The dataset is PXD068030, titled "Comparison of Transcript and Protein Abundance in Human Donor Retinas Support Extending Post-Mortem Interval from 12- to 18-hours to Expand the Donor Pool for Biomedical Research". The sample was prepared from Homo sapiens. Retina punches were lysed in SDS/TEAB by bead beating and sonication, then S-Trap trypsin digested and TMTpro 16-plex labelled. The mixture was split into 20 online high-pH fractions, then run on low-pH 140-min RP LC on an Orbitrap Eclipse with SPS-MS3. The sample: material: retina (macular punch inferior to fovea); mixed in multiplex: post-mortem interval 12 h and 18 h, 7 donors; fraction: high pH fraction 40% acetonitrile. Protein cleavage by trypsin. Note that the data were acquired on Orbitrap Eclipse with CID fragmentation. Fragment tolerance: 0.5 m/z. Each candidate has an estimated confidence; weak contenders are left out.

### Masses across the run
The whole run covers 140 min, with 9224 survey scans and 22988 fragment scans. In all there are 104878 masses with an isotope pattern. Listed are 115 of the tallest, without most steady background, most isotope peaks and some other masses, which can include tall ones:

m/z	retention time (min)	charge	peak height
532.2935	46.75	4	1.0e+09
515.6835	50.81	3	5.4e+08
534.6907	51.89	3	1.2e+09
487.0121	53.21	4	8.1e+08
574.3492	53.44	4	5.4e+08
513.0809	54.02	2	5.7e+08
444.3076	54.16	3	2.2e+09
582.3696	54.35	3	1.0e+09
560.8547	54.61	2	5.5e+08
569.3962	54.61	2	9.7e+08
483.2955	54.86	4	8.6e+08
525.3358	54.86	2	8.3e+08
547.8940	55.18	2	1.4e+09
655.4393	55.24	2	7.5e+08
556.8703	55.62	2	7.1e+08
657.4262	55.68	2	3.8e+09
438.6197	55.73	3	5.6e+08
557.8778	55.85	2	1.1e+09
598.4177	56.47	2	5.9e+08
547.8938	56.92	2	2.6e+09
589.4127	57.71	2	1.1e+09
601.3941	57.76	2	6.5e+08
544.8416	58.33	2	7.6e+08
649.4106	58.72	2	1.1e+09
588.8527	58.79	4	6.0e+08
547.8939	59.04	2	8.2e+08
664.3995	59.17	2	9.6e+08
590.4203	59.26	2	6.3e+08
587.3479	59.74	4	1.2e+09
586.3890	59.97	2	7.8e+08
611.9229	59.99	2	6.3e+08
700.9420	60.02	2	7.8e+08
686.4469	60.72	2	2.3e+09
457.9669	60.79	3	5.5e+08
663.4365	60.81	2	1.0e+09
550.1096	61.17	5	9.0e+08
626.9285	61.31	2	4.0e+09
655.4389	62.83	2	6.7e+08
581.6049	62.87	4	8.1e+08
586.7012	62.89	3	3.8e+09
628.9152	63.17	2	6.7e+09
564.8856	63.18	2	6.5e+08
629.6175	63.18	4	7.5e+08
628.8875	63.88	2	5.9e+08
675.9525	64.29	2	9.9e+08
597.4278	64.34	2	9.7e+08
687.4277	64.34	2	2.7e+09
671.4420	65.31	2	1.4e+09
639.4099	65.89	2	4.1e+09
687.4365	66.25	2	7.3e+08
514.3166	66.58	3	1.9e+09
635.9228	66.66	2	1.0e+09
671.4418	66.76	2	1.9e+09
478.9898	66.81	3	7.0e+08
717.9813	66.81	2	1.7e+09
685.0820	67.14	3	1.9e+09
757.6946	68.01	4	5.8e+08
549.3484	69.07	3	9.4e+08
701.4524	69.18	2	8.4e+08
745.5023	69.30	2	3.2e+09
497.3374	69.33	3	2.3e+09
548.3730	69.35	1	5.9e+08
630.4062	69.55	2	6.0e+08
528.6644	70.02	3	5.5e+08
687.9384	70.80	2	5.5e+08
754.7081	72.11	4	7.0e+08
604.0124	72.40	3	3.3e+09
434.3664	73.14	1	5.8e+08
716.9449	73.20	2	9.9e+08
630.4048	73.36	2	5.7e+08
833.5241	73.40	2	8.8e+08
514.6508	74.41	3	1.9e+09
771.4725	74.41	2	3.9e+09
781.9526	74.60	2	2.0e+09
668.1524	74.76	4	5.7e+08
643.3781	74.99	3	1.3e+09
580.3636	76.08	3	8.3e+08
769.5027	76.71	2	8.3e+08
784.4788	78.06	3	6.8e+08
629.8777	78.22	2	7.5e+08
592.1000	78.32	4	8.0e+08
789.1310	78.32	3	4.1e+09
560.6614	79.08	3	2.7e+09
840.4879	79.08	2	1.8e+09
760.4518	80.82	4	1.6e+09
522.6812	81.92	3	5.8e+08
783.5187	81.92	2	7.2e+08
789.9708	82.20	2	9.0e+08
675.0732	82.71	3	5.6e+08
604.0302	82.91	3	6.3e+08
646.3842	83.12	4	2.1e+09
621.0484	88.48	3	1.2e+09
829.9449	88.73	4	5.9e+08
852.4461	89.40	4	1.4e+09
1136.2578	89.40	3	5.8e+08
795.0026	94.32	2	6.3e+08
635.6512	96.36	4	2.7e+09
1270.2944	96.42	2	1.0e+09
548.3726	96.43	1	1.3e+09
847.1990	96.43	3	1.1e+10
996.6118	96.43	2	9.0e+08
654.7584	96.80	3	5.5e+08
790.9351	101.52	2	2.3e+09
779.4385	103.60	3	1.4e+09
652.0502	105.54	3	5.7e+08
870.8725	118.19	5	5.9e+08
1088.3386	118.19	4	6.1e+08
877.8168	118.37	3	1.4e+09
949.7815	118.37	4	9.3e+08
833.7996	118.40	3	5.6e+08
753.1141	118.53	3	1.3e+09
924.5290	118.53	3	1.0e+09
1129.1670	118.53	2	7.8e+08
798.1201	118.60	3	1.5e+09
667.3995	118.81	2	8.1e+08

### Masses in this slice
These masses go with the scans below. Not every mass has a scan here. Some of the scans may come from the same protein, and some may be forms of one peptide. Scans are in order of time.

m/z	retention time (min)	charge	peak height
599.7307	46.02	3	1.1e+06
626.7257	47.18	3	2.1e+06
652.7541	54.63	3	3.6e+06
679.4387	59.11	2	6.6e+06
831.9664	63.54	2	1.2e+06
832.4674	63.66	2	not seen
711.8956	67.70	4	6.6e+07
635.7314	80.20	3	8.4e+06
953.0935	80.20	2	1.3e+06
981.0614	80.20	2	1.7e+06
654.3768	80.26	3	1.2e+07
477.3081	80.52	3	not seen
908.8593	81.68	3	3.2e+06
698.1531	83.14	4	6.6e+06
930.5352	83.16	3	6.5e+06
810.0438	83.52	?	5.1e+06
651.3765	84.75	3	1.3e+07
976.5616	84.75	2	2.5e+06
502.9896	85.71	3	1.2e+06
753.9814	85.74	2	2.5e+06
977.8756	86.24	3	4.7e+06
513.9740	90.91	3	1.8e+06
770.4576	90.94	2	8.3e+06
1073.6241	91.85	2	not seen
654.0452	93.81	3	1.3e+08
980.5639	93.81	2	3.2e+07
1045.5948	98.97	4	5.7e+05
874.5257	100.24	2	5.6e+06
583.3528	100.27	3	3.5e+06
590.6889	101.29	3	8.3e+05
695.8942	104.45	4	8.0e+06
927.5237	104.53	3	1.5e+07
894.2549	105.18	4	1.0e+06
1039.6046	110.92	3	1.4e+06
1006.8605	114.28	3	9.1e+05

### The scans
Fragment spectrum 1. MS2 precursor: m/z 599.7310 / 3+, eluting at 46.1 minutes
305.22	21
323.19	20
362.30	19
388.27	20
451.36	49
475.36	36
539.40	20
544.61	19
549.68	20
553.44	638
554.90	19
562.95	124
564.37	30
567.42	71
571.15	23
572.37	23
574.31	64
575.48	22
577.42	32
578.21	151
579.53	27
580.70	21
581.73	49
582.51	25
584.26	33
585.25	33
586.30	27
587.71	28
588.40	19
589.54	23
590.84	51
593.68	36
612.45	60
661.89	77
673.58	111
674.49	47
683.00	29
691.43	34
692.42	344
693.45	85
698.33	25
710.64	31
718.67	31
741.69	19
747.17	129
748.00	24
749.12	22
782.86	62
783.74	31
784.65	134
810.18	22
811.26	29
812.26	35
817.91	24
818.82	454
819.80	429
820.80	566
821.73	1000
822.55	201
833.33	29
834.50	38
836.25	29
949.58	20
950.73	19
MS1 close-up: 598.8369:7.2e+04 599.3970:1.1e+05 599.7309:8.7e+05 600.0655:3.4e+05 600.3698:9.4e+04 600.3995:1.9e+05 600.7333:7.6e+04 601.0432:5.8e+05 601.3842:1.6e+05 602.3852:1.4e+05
Marked peaks:
451.36 y1 +K(tmtpro)
692.42 y4 +PGS
562.95 y5(2+) +K(tmtpro)
612.45 y6(2+) +V
718.67 y8(2+) +LV
362.30 b1 +(tmtpro)-G
475.36 b2 +L
673.58 b4 +VV
553.44 b5(2+) +K(tmtpro)
577.42 y3-H2O
693.45 y4+i
Proposed peptide: (tmtpro)-GLVVK(tmtpro)PGSK(tmtpro) (secure)

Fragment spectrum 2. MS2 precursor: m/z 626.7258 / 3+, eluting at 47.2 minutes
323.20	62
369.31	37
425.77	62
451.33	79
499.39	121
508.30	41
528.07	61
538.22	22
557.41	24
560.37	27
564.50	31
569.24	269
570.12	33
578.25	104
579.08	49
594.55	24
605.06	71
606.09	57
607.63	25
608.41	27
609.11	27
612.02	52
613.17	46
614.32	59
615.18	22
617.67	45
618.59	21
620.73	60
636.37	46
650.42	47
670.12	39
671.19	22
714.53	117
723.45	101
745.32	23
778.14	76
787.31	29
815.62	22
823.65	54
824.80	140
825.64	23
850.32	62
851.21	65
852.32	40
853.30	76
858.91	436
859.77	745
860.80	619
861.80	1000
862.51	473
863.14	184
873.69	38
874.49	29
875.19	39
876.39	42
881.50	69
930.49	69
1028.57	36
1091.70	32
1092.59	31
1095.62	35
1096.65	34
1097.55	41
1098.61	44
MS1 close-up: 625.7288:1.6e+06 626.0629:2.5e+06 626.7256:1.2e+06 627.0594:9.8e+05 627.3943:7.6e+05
Marked peaks:
451.33 y1 +K(tmtpro)
636.37 y3 +GQ
723.45 y4 +S
881.50 y6 +GT
1028.57 y7 +F
499.39 b3(2+) +(tmtpro)-K(tmtpro)LF
578.25 b5(2+) +GT
650.42 b7(2+) +SG
714.53 b8(2+) +Q
569.24 b5-H2O(2+)
Proposed peptide: (tmtpro)-K(tmtpro)LFGTSGQK(tmtpro) (secure)

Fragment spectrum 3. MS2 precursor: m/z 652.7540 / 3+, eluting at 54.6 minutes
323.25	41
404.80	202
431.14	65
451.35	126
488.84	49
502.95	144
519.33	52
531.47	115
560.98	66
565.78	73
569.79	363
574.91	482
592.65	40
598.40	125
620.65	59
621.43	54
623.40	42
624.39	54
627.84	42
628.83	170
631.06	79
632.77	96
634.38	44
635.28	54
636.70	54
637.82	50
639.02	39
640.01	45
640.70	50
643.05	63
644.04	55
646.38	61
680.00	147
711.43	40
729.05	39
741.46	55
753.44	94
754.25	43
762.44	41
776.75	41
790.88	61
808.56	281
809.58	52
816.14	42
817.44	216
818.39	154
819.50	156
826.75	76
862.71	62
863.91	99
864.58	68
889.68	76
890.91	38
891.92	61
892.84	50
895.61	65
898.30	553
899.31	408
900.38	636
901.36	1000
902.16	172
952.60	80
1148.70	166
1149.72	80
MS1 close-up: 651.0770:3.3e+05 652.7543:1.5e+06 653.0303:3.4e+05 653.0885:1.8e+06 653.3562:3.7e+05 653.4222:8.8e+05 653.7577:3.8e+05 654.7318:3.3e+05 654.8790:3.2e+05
Marked peaks:
451.35 y1 +K(tmtpro)
598.40 y2 +F
711.43 y3 +L
895.61 y5 +SP
952.60 y6 +G
502.95 b4(2+)
531.47 b5(2+) +G
623.40 b7(2+) +SP
680.00 b8(2+) +L
753.44 b9(2+) +F
404.80 b2(2+) or y4(2+)
574.91 y8(2+) or b6(2+)
808.56 y4 or b2
1148.70 y8 or b6
Proposed peptide: (tmtpro)-AK(tmtpro)PVGSPLFK(tmtpro) (secure)

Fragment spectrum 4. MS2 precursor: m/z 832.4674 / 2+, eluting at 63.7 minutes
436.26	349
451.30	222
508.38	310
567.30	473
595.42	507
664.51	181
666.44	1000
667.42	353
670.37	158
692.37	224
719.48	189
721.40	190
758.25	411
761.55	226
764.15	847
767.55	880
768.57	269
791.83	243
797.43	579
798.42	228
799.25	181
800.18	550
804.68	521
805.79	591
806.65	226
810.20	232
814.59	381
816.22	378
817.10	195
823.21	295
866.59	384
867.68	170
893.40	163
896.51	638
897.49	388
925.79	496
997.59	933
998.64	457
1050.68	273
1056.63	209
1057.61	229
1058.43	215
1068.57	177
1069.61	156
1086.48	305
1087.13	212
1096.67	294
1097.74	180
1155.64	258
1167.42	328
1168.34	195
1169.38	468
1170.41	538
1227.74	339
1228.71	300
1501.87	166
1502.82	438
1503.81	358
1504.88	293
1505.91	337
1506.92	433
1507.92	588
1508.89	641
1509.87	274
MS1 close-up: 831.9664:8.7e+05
Marked peaks:
451.30 y1 +K(tmtpro)
508.38 y2 +G
595.42 y3 +S
767.55 y5 +TA
866.59 y6 +V
997.59 y7 +M
1096.67 y8 +V
1227.74 y9 +M
436.26 b1 +(tmtpro)-M
567.30 b2 +M
797.43 b4 +VM
896.51 b5 +V
1068.57 b7 +TA
1155.64 b8 +S
1050.68 b7-H2O
666.44 y4 or b3
823.21 prec-H2O(2+)
768.57 y5+i
798.42 b4+i
867.68 y6+i
897.49 b5+i
998.64 y7+i
1097.74 y8+i
1228.71 y9+i
Proposed peptide: (tmtpro)-MMVMVTASGK(tmtpro) isolated at M+1 (secure)

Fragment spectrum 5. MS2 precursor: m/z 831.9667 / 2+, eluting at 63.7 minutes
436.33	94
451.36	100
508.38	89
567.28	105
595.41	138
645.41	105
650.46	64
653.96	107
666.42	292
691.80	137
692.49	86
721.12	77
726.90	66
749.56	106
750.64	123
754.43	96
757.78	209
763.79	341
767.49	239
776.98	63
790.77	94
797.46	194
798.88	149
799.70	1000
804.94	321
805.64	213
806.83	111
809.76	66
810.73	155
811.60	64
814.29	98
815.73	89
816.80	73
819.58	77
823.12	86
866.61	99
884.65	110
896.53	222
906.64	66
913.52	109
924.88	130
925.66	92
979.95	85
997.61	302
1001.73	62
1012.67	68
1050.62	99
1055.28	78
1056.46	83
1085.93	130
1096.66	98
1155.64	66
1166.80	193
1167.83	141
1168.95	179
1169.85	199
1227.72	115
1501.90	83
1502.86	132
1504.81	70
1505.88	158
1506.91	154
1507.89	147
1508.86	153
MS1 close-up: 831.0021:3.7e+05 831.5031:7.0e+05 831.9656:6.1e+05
Marked peaks:
451.36 y1 +K(tmtpro)
508.38 y2 +G
595.41 y3 +S
767.49 y5 +TA
866.61 y6 +V
997.61 y7 +M
1096.66 y8 +V
1227.72 y9 +M
436.33 b1 +(tmtpro)-M
567.28 b2 +M
797.46 b4 +VM
896.53 b5 +V
1155.64 b8 +TAS
1050.62 b7-H2O
666.42 b3 or y4
823.12 prec-H2O(2+)
Proposed peptide: (tmtpro)-MMVMVTASGK(tmtpro) (secure)

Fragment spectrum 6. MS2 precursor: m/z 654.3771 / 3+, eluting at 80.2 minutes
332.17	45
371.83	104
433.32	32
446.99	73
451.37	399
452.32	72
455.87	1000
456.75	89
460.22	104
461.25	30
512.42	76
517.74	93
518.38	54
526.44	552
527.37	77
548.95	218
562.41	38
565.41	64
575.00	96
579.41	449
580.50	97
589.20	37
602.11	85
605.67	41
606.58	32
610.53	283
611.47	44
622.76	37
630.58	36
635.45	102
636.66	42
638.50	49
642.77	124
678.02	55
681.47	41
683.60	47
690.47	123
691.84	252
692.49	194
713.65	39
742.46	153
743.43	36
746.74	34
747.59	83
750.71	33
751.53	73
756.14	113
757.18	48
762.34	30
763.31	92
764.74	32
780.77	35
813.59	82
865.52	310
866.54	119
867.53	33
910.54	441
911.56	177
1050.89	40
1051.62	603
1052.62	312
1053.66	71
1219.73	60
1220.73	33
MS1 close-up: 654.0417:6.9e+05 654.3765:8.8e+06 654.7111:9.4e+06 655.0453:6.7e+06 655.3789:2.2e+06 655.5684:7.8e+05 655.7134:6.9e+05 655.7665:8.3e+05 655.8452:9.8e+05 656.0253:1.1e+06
Marked peaks:
451.37 y1 +K(tmtpro)
579.41 y2 +Q
742.46 y3 +Y
371.83 y3(2+)
813.59 y4 +A
910.54 y5 +P
455.87 y5(2+)
548.95 y6(2+) +W
638.50 b3 +(tmtpro)-SVF
751.53 b4 +L
865.52 b5 +N
1051.62 b6 +W
526.44 b6(2+)
575.00 b7(2+) +P
1219.73 b8 +A
610.53 b8(2+)
691.84 b9(2+) +Y
756.14 b10(2+) +Q
562.41 y2-NH3
452.32 y1+i
580.50 y2+i
743.43 y3+i
866.54 b5+i
911.56 y5+i
1052.62 b6+i
1220.73 b8+i
Proposed peptide: (tmtpro)-SVFLNWPAYQK(tmtpro) (secure)

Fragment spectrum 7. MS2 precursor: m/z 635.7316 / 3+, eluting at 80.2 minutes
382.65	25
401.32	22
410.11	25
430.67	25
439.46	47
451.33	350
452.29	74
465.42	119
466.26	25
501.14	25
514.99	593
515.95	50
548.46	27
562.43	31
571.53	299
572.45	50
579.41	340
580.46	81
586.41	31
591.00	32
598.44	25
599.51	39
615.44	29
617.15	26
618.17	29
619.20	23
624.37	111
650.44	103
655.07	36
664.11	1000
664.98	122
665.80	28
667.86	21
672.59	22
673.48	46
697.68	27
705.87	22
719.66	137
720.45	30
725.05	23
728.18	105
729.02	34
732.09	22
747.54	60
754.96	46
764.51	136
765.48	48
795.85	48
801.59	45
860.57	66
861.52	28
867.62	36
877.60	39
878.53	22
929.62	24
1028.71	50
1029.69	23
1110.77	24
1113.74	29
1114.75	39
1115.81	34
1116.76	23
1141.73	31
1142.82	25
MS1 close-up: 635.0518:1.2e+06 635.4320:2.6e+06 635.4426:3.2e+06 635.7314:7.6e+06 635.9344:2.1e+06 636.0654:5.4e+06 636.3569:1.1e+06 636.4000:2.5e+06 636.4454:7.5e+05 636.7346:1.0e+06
Marked peaks:
451.33 y1 +K(tmtpro)
579.41 y2 +Q
650.44 y3 +A
764.51 y4 +N
877.60 y5 +L
801.59 b5
929.62 b6 +Q
465.42 b6(2+)
1028.71 b7 +V
514.99 b7(2+)
1141.73 b8 +L
571.53 b8(2+)
664.11 b10(2+) +NA
728.18 b11(2+) +Q
860.57 y5-NH3
452.29 y1+i
580.46 y2+i
765.48 y4+i
861.52 y5-NH3+i
878.53 y5+i
1029.69 b7+i
1142.82 b8+i
Proposed peptide: (tmtpro)-LAAIQQVLNAQK(tmtpro) (secure)

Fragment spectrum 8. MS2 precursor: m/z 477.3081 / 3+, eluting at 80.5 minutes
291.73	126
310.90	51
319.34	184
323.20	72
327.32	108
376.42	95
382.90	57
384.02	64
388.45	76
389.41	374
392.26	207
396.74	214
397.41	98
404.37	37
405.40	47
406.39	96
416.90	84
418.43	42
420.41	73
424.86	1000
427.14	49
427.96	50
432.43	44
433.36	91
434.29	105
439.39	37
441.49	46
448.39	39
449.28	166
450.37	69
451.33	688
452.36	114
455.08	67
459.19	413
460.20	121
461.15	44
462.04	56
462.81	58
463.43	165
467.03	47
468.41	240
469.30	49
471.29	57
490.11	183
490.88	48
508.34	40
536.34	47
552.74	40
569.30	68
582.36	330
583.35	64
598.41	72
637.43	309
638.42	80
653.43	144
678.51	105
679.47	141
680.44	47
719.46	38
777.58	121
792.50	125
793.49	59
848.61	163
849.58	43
Marked peaks:
451.33 y1 +K(tmtpro)
582.36 y2 +M
291.73 y2(2+)
653.43 y3 +A
327.32 y3(2+)
418.43 b1 +(tmtpro)-L
678.51 b3 +IF
777.58 b4 +V
389.41 b4(2+)
848.61 b5 +A
424.86 b5(2+)
433.36 y1-H2O
434.29 y1-NH3
452.36 y1+i
583.35 y2+i
849.58 b5+i
Proposed peptide: (tmtpro)-LIFVAMK(tmtpro) (secure)

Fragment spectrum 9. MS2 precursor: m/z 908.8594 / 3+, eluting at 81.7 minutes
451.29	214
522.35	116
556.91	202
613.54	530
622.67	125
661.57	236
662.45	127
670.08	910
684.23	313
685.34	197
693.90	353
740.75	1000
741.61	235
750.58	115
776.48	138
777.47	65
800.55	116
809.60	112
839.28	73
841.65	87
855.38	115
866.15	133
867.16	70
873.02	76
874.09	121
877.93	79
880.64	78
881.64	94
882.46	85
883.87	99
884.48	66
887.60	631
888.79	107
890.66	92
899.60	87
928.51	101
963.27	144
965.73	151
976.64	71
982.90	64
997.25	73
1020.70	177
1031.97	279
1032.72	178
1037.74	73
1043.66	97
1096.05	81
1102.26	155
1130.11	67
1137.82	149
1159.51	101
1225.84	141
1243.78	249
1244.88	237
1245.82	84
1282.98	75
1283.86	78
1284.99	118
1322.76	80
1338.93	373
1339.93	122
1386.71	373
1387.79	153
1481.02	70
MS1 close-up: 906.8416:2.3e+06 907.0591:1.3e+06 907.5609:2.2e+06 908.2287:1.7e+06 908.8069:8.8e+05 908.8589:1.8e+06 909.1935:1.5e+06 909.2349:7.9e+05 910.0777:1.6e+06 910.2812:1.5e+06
Marked peaks:
451.29 y1 +K(tmtpro)
522.35 y2 +A
800.55 y4 +DY
928.51 y5 +Q
1043.66 y6 +D
1386.71 y9 +PVM(ox)
693.90 y9(2+)
750.58 y10(2+) +L
556.91 b7(2+)
1225.84 b8 +L
613.54 b8(2+)
1338.93 b9 +L
670.08 b9(2+)
841.65 b12(2+) +PVM(ox)
963.27 b14(2+) +DQ
1020.70 b15(2+) +D
1102.26 b16(2+) +Y
1137.82 b17(2+) +A
1339.93 b9+i
1387.79 y9+i
Proposed peptide: (tmtpro)-RPILQSLLLPVM(ox)DQDYAK(tmtpro) (secure)

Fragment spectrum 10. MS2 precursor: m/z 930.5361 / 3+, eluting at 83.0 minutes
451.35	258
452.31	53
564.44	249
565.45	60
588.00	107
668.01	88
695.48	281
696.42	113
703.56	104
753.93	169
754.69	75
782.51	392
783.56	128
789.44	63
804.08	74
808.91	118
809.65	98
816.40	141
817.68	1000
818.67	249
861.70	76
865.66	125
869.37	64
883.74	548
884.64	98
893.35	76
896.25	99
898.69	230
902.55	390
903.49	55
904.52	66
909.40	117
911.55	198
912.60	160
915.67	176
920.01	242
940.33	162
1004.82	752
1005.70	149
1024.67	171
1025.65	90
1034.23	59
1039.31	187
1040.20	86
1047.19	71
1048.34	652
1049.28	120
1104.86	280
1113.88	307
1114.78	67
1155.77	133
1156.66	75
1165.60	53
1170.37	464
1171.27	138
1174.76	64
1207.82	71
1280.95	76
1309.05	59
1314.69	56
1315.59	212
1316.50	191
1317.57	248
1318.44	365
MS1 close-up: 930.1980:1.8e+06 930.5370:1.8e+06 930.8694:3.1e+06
Marked peaks:
451.35 y1 +K(tmtpro)
564.44 y2 +I
695.48 y3 +M
782.51 y4 +S
911.55 y5 +E
1024.67 y6 +L
1155.77 y7 +M
1207.82 y16(2+)
865.66 b3 +(tmtpro)-AGK(tmtpro)
1174.76 b6 +PVI
588.00 b6(2+)
668.01 b7(2+) +C(cam)
703.56 b8(2+) +A
753.93 b9(2+) +T
883.74 b11(2+) +QM
940.33 b12(2+) +L
1004.82 b13(2+) +E
1048.34 b14(2+) +S
1113.88 b15(2+) +M
1170.37 b16(2+) +I
1039.31 b14-H2O(2+)
1104.86 b15-H2O(2+)
808.91 y11(2+) or b10-H2O(2+)
452.31 y1+i
565.45 y2+i
696.42 y3+i
783.56 y4+i
1025.65 y6+i
1156.66 y7+i
Proposed peptide: (tmtpro)-AGK(tmtpro)PVIC(cam)ATQMLESMIK(tmtpro) (secure)

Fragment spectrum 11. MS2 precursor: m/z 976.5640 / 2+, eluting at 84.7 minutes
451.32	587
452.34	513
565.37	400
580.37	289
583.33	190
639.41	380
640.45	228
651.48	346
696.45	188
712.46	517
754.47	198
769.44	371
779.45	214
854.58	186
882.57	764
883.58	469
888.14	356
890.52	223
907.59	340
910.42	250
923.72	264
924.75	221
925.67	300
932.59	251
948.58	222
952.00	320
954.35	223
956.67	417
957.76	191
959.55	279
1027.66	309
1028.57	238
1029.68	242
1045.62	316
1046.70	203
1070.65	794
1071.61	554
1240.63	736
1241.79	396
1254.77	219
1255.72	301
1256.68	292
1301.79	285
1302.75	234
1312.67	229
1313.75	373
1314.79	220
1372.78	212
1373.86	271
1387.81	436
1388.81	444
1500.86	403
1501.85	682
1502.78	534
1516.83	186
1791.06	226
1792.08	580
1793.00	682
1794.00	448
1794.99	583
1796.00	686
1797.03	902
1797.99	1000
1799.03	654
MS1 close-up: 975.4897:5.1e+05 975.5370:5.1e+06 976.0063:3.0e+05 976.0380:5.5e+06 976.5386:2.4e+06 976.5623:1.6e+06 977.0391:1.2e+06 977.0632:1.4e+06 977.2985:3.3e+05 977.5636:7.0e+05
Marked peaks:
451.32 y1 +K(tmtpro)
580.37 y2 +E
651.48 y3 +A
779.45 y4 +Q
907.59 y5 +Q
1070.65 y6 +Y
1240.63 y8 +GI
1387.81 y9 +F
1500.86 y10 +L
565.37 b2 +(tmtpro)-FL
712.46 b3 +F
769.44 b4 +G
882.57 b5 +I
1045.62 b6 +Y
1301.79 b8 +QQ
1372.78 b9 +A
1501.85 b10 +E
890.52 y5-NH3
583.33 y7-H2O(2+)
1027.66 b6-H2O
854.58 a5
883.58 b5+i
1028.57 b6-H2O+i
1046.70 b6+i
1071.61 y6+i
1241.79 y8+i
1302.75 b8+i
1388.81 y9+i
1502.78 b10+i
Proposed peptide: (tmtpro)-FLFGIYQQAEK(tmtpro) (secure)

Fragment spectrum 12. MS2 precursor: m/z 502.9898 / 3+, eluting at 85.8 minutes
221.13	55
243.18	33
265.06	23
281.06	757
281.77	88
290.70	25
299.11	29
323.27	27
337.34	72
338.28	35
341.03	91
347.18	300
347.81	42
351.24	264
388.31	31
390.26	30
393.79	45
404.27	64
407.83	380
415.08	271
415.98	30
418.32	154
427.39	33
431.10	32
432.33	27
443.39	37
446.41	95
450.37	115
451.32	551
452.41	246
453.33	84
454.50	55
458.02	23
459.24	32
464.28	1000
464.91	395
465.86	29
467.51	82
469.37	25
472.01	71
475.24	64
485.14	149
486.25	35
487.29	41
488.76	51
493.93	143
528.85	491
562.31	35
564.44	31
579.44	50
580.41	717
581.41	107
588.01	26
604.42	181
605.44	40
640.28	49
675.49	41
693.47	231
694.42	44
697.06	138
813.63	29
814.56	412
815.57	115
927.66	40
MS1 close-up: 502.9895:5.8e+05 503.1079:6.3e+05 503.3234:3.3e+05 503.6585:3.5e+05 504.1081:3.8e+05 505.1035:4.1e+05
Marked peaks:
451.32 y1 +K(tmtpro)
580.41 y2 +E
290.70 y2(2+)
693.47 y3 +I
347.18 y3(2+)
418.32 b1 +(tmtpro)-L
604.42 b2 +W
351.24 b3(2+) +P
814.56 b4 +L
407.83 b4(2+)
927.66 b5 +I
464.28 b5(2+)
528.85 b6(2+) +E
675.49 y3-H2O
390.26 a1
581.41 y2+i
605.44 b2+i
694.42 y3+i
815.57 b4+i
Proposed peptide: (tmtpro)-LWPLIEK(tmtpro) (probable); (tmtpro)-LWPLLEK(tmtpro) (outside chance)
I/L variants: identical fragment masses.

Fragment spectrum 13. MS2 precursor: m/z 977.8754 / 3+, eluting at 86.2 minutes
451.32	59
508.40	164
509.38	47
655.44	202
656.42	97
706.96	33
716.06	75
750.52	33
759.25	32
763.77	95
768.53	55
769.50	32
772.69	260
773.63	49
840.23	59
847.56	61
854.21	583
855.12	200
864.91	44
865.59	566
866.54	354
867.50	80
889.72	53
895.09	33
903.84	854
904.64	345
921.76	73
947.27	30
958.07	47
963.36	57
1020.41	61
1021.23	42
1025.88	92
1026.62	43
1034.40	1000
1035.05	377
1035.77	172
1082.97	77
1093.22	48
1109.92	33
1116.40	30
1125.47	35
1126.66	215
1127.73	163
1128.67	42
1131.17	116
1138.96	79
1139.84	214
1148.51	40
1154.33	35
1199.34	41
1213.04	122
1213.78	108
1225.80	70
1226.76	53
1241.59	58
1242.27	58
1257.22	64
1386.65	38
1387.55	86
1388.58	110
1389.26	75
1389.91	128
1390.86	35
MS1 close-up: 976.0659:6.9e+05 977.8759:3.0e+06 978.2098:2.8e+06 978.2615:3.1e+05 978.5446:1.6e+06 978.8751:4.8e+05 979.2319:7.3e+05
Marked peaks:
451.32 y1 +K(tmtpro)
508.40 y2 +G
655.44 y3 +F
768.53 y4 +I
865.59 y5 +P
1126.66 y7 +FN
1225.80 y8 +V
772.69 b9(2+)
854.21 b10(2+) +Y
1034.40 b13(2+) +VFN
1213.04 b16(2+) +PIF
750.52 y4-H2O
847.56 y5-H2O
763.77 b9-H2O(2+) or b9-NH3(2+)
903.84 b11(2+) or y13(2+)
509.38 y2+i
656.42 y3+i
769.50 y4+i
866.54 y5+i
1127.73 y7+i
1226.76 y8+i
Proposed peptide: (tmtpro)-DK(tmtpro)ESGMSSLYVFNPIFGK(tmtpro) (secure)

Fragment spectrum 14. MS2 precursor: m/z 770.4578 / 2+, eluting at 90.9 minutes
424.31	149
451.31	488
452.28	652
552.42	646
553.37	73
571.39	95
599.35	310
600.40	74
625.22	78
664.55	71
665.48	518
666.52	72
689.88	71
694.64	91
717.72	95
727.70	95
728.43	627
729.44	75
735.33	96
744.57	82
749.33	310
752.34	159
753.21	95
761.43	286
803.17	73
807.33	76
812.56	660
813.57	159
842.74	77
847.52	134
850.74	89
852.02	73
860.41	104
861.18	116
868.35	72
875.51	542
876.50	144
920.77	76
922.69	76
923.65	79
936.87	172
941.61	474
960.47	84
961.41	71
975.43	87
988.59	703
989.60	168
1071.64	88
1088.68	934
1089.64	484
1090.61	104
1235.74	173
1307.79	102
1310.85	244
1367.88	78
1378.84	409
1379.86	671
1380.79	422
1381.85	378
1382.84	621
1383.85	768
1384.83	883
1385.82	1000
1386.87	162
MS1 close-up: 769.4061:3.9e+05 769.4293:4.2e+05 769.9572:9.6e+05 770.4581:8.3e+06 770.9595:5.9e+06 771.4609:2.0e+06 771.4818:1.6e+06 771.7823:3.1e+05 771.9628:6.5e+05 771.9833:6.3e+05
Marked peaks:
451.31 y1 +K(tmtpro)
552.42 y2 +T
665.48 y3 +L
812.56 y4 +F
941.61 y5 +E
1088.68 y6 +F
452.28 b1 +(tmtpro)-F
599.35 b2 +F
728.43 b3 +E
875.51 b4 +F
988.59 b5 +L
923.65 y5-H2O
424.31 a1
571.39 a2
847.52 a4
1071.64 b6-H2O or y6-NH3
761.43 prec-H2O(2+)
553.37 y2+i
600.40 b2+i
666.52 y3+i
729.44 b3+i
813.57 y4+i
876.50 b4+i
989.60 b5+i
Proposed peptide: (tmtpro)-FFEFLTK(tmtpro) (secure)

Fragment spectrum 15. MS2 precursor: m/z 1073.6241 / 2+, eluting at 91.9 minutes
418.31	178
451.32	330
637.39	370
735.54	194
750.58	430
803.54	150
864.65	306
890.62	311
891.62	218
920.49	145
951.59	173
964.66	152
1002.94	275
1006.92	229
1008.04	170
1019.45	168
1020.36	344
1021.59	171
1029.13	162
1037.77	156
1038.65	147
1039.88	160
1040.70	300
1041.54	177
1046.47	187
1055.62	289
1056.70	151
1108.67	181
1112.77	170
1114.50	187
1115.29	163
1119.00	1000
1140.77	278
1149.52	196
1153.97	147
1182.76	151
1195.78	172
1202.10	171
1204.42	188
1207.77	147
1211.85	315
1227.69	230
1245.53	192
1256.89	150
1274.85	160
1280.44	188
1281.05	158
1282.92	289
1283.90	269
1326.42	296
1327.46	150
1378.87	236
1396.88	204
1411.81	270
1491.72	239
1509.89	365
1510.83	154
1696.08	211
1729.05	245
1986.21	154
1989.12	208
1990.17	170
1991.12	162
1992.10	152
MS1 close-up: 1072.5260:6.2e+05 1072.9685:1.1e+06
Marked peaks:
451.32 y1 +K(tmtpro)
637.39 y2 +W
750.58 y3 +L
964.66 y5 +TI
1108.67 y7 +SG
1195.78 y8 +S
1282.92 y9 +S
1411.81 y10 +E
1729.05 y13 +FGI
418.31 b1 +(tmtpro)-L
735.54 b4 +FGI
864.65 b5 +E
951.59 b6 +S
1182.76 b9 +SSG
1396.88 b11 +TI
1509.89 b12 +L
1696.08 b13 +W
1378.87 b11-H2O
1510.83 b12+i
Proposed peptide: (tmtpro)-LFGIESSSGTILWK(tmtpro) (secure)

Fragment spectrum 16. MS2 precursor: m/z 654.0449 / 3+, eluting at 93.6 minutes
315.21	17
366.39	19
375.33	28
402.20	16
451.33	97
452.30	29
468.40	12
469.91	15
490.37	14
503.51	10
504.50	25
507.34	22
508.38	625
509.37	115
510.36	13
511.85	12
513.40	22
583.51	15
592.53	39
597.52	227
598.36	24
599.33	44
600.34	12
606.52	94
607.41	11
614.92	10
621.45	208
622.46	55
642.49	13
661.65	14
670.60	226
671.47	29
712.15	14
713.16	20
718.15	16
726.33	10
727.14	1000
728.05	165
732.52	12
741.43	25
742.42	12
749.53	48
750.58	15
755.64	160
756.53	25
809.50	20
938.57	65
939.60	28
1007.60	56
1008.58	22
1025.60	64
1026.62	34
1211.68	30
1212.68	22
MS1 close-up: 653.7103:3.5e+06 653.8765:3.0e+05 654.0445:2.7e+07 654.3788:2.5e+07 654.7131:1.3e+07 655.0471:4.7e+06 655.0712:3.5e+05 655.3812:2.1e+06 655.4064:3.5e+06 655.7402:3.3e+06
Marked peaks:
451.33 y1 +K(tmtpro)
508.38 y2 +G
621.45 y3 +I
749.53 y4 +Q
375.33 y4(2+)
599.33 b2 +(tmtpro)-FF
809.50 b4 +PL
938.57 b5 +E
1025.60 b6 +S
513.40 b6(2+)
1211.68 b7 +W
606.52 b7(2+)
670.60 b8(2+) +Q
727.14 b9(2+) +I
755.64 b10(2+) +G
1007.60 b6-H2O
504.50 b6-H2O(2+)
597.52 b7-H2O(2+)
509.37 y2+i
600.34 b2+i
622.46 y3+i
750.58 y4+i
939.60 b5+i
1008.58 b6-H2O+i
1026.62 b6+i
1212.68 b7+i
Proposed peptide: (tmtpro)-FFPLESWQIGK(tmtpro) (secure)

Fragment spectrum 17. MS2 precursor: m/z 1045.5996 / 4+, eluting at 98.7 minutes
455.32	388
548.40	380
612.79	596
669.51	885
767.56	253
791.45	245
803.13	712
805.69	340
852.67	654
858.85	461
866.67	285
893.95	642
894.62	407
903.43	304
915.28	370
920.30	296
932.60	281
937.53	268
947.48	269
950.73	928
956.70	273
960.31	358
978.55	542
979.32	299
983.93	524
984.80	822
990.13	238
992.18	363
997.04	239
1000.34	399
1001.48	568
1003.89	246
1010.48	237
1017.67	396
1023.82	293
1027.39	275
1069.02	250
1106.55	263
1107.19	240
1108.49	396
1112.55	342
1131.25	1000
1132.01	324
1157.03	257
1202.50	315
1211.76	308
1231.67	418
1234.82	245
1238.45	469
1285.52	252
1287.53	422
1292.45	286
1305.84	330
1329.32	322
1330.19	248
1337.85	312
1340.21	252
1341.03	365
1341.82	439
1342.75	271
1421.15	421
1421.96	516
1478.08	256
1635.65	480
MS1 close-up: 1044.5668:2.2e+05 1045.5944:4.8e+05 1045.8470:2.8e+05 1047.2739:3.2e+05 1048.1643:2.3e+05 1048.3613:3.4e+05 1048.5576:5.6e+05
Marked peaks:
548.40 y2 +PK(tmtpro)
791.45 y4 +EN
805.69 y9(2+)
920.30 y11(2+) +ND
1131.25 y15(2+)
1238.45 y17(2+) +TI
1287.53 y18(2+) +V
858.85 y18(3+)
1478.08 y22(2+)
1635.65 y25(2+) +SLD
455.32 b3(2+) +(tmtpro)-K(tmtpro)GN(deam)
612.79 b6(2+) +SLD
1337.85 b7 +I
669.51 b7(2+)
767.56 b9(2+) +PV
803.13 b10(2+) +A
852.67 b11(2+) +V
1106.55 b15(2+)
1285.52 b19(2+)
1421.15 y21(2+) or b22(2+)
Proposed peptide: (tmtpro)-K(tmtpro)GN(deam)SLDIPVAVTIFFGANDSALK(tmtpro)DENPK(tmtpro) isolated at M+1 (probable)

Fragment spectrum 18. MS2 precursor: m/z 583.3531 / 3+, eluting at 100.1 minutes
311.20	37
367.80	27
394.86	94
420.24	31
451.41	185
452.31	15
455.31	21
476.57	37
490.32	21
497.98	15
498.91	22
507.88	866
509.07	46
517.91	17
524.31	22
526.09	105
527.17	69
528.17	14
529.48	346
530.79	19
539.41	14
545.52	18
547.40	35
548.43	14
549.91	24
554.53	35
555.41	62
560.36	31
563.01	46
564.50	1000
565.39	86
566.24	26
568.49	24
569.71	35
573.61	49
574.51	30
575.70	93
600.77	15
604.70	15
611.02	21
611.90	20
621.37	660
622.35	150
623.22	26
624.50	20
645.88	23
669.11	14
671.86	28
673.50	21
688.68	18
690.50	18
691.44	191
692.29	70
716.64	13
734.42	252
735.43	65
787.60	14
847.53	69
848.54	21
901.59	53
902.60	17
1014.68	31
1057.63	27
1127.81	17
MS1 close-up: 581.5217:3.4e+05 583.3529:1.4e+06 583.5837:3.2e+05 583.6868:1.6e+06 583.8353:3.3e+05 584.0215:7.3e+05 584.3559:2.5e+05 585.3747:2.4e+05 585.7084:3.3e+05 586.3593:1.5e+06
Marked peaks:
524.31 y3 +YWR
621.37 y4 +P
311.20 y4(2+)
734.42 y5 +L
367.80 y5(2+)
847.53 y6 +L
1057.63 y8 +PL
529.48 y8(2+)
691.44 b4
394.86 b5(2+) +P
901.59 b6 +L
451.41 b6(2+)
1014.68 b7 +L
507.88 b7(2+)
564.50 b8(2+) +L
560.36 b3-H2O
498.91 b7-H2O(2+)
555.41 b8-H2O(2+)
622.35 y4+i
692.29 b4+i
735.43 y5+i
848.54 y6+i
902.60 b6+i
Proposed peptide: (tmtpro)-VSSLPLLLPYWR (probable)

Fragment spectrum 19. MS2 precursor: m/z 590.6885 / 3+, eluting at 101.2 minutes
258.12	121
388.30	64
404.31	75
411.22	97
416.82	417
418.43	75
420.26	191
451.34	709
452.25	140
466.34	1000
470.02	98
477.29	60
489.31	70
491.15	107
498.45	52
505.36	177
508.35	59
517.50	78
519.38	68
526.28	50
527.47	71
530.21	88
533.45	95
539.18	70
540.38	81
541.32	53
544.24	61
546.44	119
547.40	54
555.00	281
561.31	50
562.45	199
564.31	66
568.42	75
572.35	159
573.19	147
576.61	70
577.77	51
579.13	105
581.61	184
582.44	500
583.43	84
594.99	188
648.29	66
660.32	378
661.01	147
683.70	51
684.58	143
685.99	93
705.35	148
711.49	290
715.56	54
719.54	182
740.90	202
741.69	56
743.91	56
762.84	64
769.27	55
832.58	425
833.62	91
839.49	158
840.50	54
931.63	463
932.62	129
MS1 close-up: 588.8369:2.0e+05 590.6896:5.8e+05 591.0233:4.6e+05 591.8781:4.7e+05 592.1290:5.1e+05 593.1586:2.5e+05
Marked peaks:
451.34 y1 +K(tmtpro)
582.44 y2 +M
711.49 y3 +E
839.49 y4 +Q
420.26 y4(2+)
470.02 y5(2+) +V
526.28 y6(2+) +L
404.31 b1 +(tmtpro)-V
719.54 b4 +LAM
832.58 b5 +L
416.82 b5(2+)
931.63 b6 +V
466.34 b6(2+)
594.99 b8(2+) +QE
660.32 b9(2+) +M
452.25 y1+i
583.43 y2+i
833.62 b5+i
840.50 y4+i
932.62 b6+i
Proposed peptide: (tmtpro)-VLAMLVQEMK(tmtpro) (secure)

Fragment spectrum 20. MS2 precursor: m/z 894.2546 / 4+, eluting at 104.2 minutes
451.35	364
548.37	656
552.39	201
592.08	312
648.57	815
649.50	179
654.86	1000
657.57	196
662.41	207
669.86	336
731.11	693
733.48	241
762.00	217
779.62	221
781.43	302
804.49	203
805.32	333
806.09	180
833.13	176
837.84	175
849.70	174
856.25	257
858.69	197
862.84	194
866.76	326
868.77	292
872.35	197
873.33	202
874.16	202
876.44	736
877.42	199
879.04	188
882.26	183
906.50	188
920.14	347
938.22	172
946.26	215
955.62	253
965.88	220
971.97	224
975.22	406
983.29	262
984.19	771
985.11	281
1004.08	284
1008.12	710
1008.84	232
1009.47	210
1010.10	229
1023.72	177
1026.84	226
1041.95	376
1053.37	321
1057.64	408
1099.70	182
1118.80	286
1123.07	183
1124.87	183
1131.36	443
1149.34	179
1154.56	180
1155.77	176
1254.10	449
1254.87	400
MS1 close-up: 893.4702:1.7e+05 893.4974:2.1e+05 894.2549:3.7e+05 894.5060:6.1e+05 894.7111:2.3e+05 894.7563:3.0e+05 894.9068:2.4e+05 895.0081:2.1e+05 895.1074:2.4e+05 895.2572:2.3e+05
Marked peaks:
451.35 y1 +K(tmtpro)
548.37 y2 +P
662.41 y3 +N
906.50 y5 +DE
669.86 y6(2+) +K(tmtpro)
762.00 y8(2+) +AL
920.14 y11(2+) +NDS
955.62 y12(2+) +A
984.19 y13(2+) +G
1057.64 y14(2+) +F
1131.36 y15(2+) +F
733.48 b4
1099.70 b8
804.49 b12(2+)
833.13 b13(2+) +G
868.77 b14(2+) +A
983.29 b16(2+) +ND
1026.84 b17(2+) +S
1118.80 b19(2+) +AL
Proposed peptide: (tmtpro)-SLDIPVAVTIFFGANDSALK(tmtpro)DENPK(tmtpro) (secure)

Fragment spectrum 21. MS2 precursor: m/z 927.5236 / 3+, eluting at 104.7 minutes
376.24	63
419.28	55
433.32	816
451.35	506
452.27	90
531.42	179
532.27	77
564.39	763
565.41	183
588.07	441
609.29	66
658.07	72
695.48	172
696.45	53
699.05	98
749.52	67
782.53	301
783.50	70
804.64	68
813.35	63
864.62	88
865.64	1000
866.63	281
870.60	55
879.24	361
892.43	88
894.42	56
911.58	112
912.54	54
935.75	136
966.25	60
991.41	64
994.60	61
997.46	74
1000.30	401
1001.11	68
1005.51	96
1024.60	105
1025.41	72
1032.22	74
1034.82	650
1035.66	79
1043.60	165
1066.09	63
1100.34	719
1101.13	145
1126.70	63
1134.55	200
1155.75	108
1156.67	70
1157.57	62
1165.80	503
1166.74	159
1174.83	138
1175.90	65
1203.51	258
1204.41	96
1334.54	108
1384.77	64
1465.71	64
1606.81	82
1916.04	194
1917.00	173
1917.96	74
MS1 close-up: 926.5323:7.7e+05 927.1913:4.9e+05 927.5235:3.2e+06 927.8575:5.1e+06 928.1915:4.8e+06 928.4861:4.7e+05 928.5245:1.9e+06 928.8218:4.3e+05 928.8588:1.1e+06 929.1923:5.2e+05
Against scan 10, this peptide measures about 9.04 Da lighter. Recurring here: that scan's b6(2+), y1, y2, y3, y4, y5, y6 and y7. Shifted by that mass, divided by the ion's charge: scan 10's b8(2+) to 699.05, b9(2+) to 749.52, b11(2+) to 879.24, b12(2+) to 935.75, b13(2+) to 1000.30.
Marked peaks:
451.35 y1 +K(tmtpro)
564.39 y2 +I
695.48 y3 +M
782.53 y4 +S
911.58 y5 +E
1024.60 y6 +L
1155.75 y7 +M
1384.77 y9 +TQ
1606.81 y11 +C(triox)A
1916.04 y14 +PVI
1203.51 y16(2+) +GK(tmtpro)
376.24 b1 +(tmtpro)-A
865.64 b3 +GK(tmtpro)
531.42 b5(2+) +PV
588.07 b6(2+) +I
699.05 b8(2+) +C(triox)A
749.52 b9(2+) +T
879.24 b11(2+) +QM
935.75 b12(2+) +L
1000.30 b13(2+) +E
1043.60 b14(2+) +S
1165.80 b16(2+) +MI
1034.82 b14-H2O(2+)
1100.34 b15-H2O(2+)
433.32 b2 or y1-H2O
1174.83 b6 or y15(2+)
452.27 y1+i
565.41 y2+i
696.45 y3+i
783.50 y4+i
866.63 b3+i
912.54 y5+i
1025.41 y6+i
1917.00 y14+i
Proposed peptide: (tmtpro)-AGK(tmtpro)PVIC(triox)ATQMLESMIK(tmtpro) (probable)

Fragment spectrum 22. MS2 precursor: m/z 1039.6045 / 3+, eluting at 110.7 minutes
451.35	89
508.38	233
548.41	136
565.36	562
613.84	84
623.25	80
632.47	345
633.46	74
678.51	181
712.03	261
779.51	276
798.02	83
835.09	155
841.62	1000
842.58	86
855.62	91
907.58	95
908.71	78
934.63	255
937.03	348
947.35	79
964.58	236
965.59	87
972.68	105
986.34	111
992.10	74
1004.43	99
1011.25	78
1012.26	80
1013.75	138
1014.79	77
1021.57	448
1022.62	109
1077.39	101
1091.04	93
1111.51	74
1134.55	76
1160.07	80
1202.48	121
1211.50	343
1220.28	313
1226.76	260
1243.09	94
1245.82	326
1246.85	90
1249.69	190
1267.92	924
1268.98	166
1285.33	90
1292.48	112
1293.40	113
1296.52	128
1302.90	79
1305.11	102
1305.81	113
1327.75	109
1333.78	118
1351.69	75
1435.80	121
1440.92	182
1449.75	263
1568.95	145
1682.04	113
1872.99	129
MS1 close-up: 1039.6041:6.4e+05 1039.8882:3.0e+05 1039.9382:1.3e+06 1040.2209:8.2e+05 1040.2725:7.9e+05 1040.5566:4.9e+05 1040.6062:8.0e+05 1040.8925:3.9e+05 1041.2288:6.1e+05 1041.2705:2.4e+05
Marked peaks:
451.35 y1 +K(tmtpro)
508.38 y2 +G
565.36 y3 +G
678.51 y4 +I
779.51 y5 +T
907.58 y6 +Q
964.58 y7 +G
1021.57 y8 +G
1134.55 y9 +I
1249.69 y10 +D
1435.80 y11 +W
1243.09 y21(2+)
632.47 b3 +(tmtpro)-ITL
1013.75 b7
1226.76 b9 +NV
1327.75 b10 +T
1440.92 b11 +L
1568.95 b12 +Q
1682.04 b13 +I
841.62 b13(2+)
934.63 b14(2+) +W
992.10 b15(2+) +D
1077.39 b17(2+) +IG
1220.28 b20(2+) +GQT
1305.11 b22(2+) +IG
1333.78 b23(2+) +G
548.41 y3-NH3
937.03 y15-H2O(2+)
1211.50 b20-H2O(2+)
1267.92 b21-H2O(2+)
1296.52 b22-H2O(2+)
633.46 b3+i
965.59 y7+i
1014.79 b7+i
1022.62 y8+i
Proposed peptide: (tmtpro)-ITLPGNLNVTLQIWDIGGQTIGGK(tmtpro) (secure)

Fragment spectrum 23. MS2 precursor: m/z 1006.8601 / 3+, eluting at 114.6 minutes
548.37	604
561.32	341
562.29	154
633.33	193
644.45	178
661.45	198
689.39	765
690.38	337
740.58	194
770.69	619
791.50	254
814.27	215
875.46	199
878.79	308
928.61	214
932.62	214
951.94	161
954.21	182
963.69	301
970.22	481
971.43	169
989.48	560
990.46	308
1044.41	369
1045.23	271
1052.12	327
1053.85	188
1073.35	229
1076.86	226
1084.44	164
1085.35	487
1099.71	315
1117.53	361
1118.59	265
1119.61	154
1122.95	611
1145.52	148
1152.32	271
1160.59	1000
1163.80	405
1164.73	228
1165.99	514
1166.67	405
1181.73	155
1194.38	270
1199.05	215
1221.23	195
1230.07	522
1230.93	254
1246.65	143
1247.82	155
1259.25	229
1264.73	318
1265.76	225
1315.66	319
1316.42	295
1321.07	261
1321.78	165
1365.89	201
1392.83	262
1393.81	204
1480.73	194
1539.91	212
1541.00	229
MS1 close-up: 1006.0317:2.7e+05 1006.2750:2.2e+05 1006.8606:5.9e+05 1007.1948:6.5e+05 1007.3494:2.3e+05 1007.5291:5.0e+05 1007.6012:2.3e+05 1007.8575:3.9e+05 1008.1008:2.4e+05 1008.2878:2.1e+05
Marked peaks:
561.32 y5
689.39 y7 +GA
875.46 y8 +W
932.62 y9 +G
989.48 y10 +G
1117.53 y11 +Q
740.58 y14(2+) +SFQ
928.61 y17(2+) +TQF
644.45 b3 +(tmtpro)-LLL
791.50 b4 +F
963.69 b6 +GD
1163.80 b8 +SI
1264.73 b9 +T
1392.83 b10 +Q
1539.91 b11 +F
1044.41 b16(2+)
1165.99 b18(2+) +GW
1194.38 b19(2+) +G
1230.07 b20(2+) +A
878.79 b13-H2O(2+)
814.27 b12(2+) or y15(2+)
562.29 y5+i
690.38 y7+i
990.46 y10+i
1118.59 y11+i
1164.73 b8+i
1265.76 b9+i
1393.81 b10+i
1541.00 b11+i
Proposed peptide: (tmtpro)-LLLFGDSITQFSFQQGGWGASLADR (secure)

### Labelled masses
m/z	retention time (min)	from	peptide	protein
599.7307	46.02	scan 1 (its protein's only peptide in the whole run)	(tmtpro)-GLVVK(tmtpro)PGSK(tmtpro)	RIMS2 (rests on one peptide)
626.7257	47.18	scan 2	(tmtpro)-K(tmtpro)LFGTSGQK(tmtpro)	EGFR
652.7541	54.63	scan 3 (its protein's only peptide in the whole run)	(tmtpro)-AK(tmtpro)PVGSPLFK(tmtpro)	PHF3 (rests on one peptide)
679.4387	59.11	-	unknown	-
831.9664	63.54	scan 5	(tmtpro)-MMVMVTASGK(tmtpro)	EMC1
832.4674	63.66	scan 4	(tmtpro)-MMVMVTASGK(tmtpro) isolated at M+1	EMC1
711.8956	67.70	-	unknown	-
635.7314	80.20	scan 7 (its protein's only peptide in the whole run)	(tmtpro)-LAAIQQVLNAQK(tmtpro)	SORCS2 (rests on one peptide)
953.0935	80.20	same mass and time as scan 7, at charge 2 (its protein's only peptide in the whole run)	(tmtpro)-LAAIQQVLNAQK(tmtpro)	SORCS2 (rests on one peptide)
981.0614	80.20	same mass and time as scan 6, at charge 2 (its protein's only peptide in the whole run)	(tmtpro)-SVFLNWPAYQK(tmtpro)	LRIT2 (rests on one peptide)
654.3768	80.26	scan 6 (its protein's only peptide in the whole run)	(tmtpro)-SVFLNWPAYQK(tmtpro)	LRIT2 (rests on one peptide)
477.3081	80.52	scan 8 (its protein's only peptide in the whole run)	(tmtpro)-LIFVAMK(tmtpro)	TMEM38A (rests on one peptide)
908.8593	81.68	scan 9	(tmtpro)-RPILQSLLLPVM(ox)DQDYAK(tmtpro)	EMC1
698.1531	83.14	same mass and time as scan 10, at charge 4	(tmtpro)-AGK(tmtpro)PVIC(cam)ATQMLESMIK(tmtpro)	PKM
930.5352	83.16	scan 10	(tmtpro)-AGK(tmtpro)PVIC(cam)ATQMLESMIK(tmtpro)	PKM
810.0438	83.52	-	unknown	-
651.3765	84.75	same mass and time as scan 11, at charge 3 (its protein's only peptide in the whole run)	(tmtpro)-FLFGIYQQAEK(tmtpro)	ACP2 (rests on one peptide)
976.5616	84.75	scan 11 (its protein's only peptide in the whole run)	(tmtpro)-FLFGIYQQAEK(tmtpro)	ACP2 (rests on one peptide)
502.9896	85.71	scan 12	(tmtpro)-LWPLIEK(tmtpro)	IAH1 (or a close relative)
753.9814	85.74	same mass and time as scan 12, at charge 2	(tmtpro)-LWPLIEK(tmtpro)	IAH1 (or a close relative)
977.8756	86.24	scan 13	(tmtpro)-DK(tmtpro)ESGMSSLYVFNPIFGK(tmtpro)	EMC1
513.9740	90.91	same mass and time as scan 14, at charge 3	(tmtpro)-FFEFLTK(tmtpro)	DDT (or a close relative)
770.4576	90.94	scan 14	(tmtpro)-FFEFLTK(tmtpro)	DDT (or a close relative)
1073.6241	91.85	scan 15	(tmtpro)-LFGIESSSGTILWK(tmtpro)	EMC1
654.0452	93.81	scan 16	(tmtpro)-FFPLESWQIGK(tmtpro)	DDT
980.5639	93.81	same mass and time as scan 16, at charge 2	(tmtpro)-FFPLESWQIGK(tmtpro)	DDT
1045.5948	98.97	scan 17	(tmtpro)-K(tmtpro)GN(deam)SLDIPVAVTIFFGANDSALK(tmtpro)DENPK(tmtpro) isolated at M+1	IAH1
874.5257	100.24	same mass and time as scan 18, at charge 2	(tmtpro)-VSSLPLLLPYWR	IAH1
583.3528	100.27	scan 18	(tmtpro)-VSSLPLLLPYWR	IAH1
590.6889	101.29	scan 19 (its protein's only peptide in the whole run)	(tmtpro)-VLAMLVQEMK(tmtpro)	SETD1A (rests on one peptide)
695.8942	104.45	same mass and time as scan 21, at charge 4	(tmtpro)-AGK(tmtpro)PVIC(triox)ATQMLESMIK(tmtpro)	PKM
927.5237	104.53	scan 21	(tmtpro)-AGK(tmtpro)PVIC(triox)ATQMLESMIK(tmtpro)	PKM
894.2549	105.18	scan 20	(tmtpro)-SLDIPVAVTIFFGANDSALK(tmtpro)DENPK(tmtpro)	IAH1
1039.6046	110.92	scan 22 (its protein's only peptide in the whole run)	(tmtpro)-ITLPGNLNVTLQIWDIGGQTIGGK(tmtpro)	RAB28 (rests on one peptide)
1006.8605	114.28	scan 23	(tmtpro)-LLLFGDSITQFSFQQGGWGASLADR	IAH1

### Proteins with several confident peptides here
- Scans 4, 5, 9, 13 and 15: 4 peptides of ER membrane protein complex subunit 1 (EMC1, Q8N766). These scans cover residues 535-558, 593-610 and 621-638 of its 993 residues.
- Scans 12, 17, 18, 20 and 23: 5 peptides of Isoamyl acetate-hydrolyzing esterase 1 homolog (IAH1, Q2TAA2). These scans cover residues 18-42, 72-99, 212-218 and 220-231 of its 248 residues. 1 of the peptides could also come from a close relative.
- Scans 14 and 16: 2 peptides of D-dopachrome decarboxylase (DDT, P30046). These scans cover residues 81-87 and 100-110 of its 118 residues. 1 of the peptides could also come from a close relative.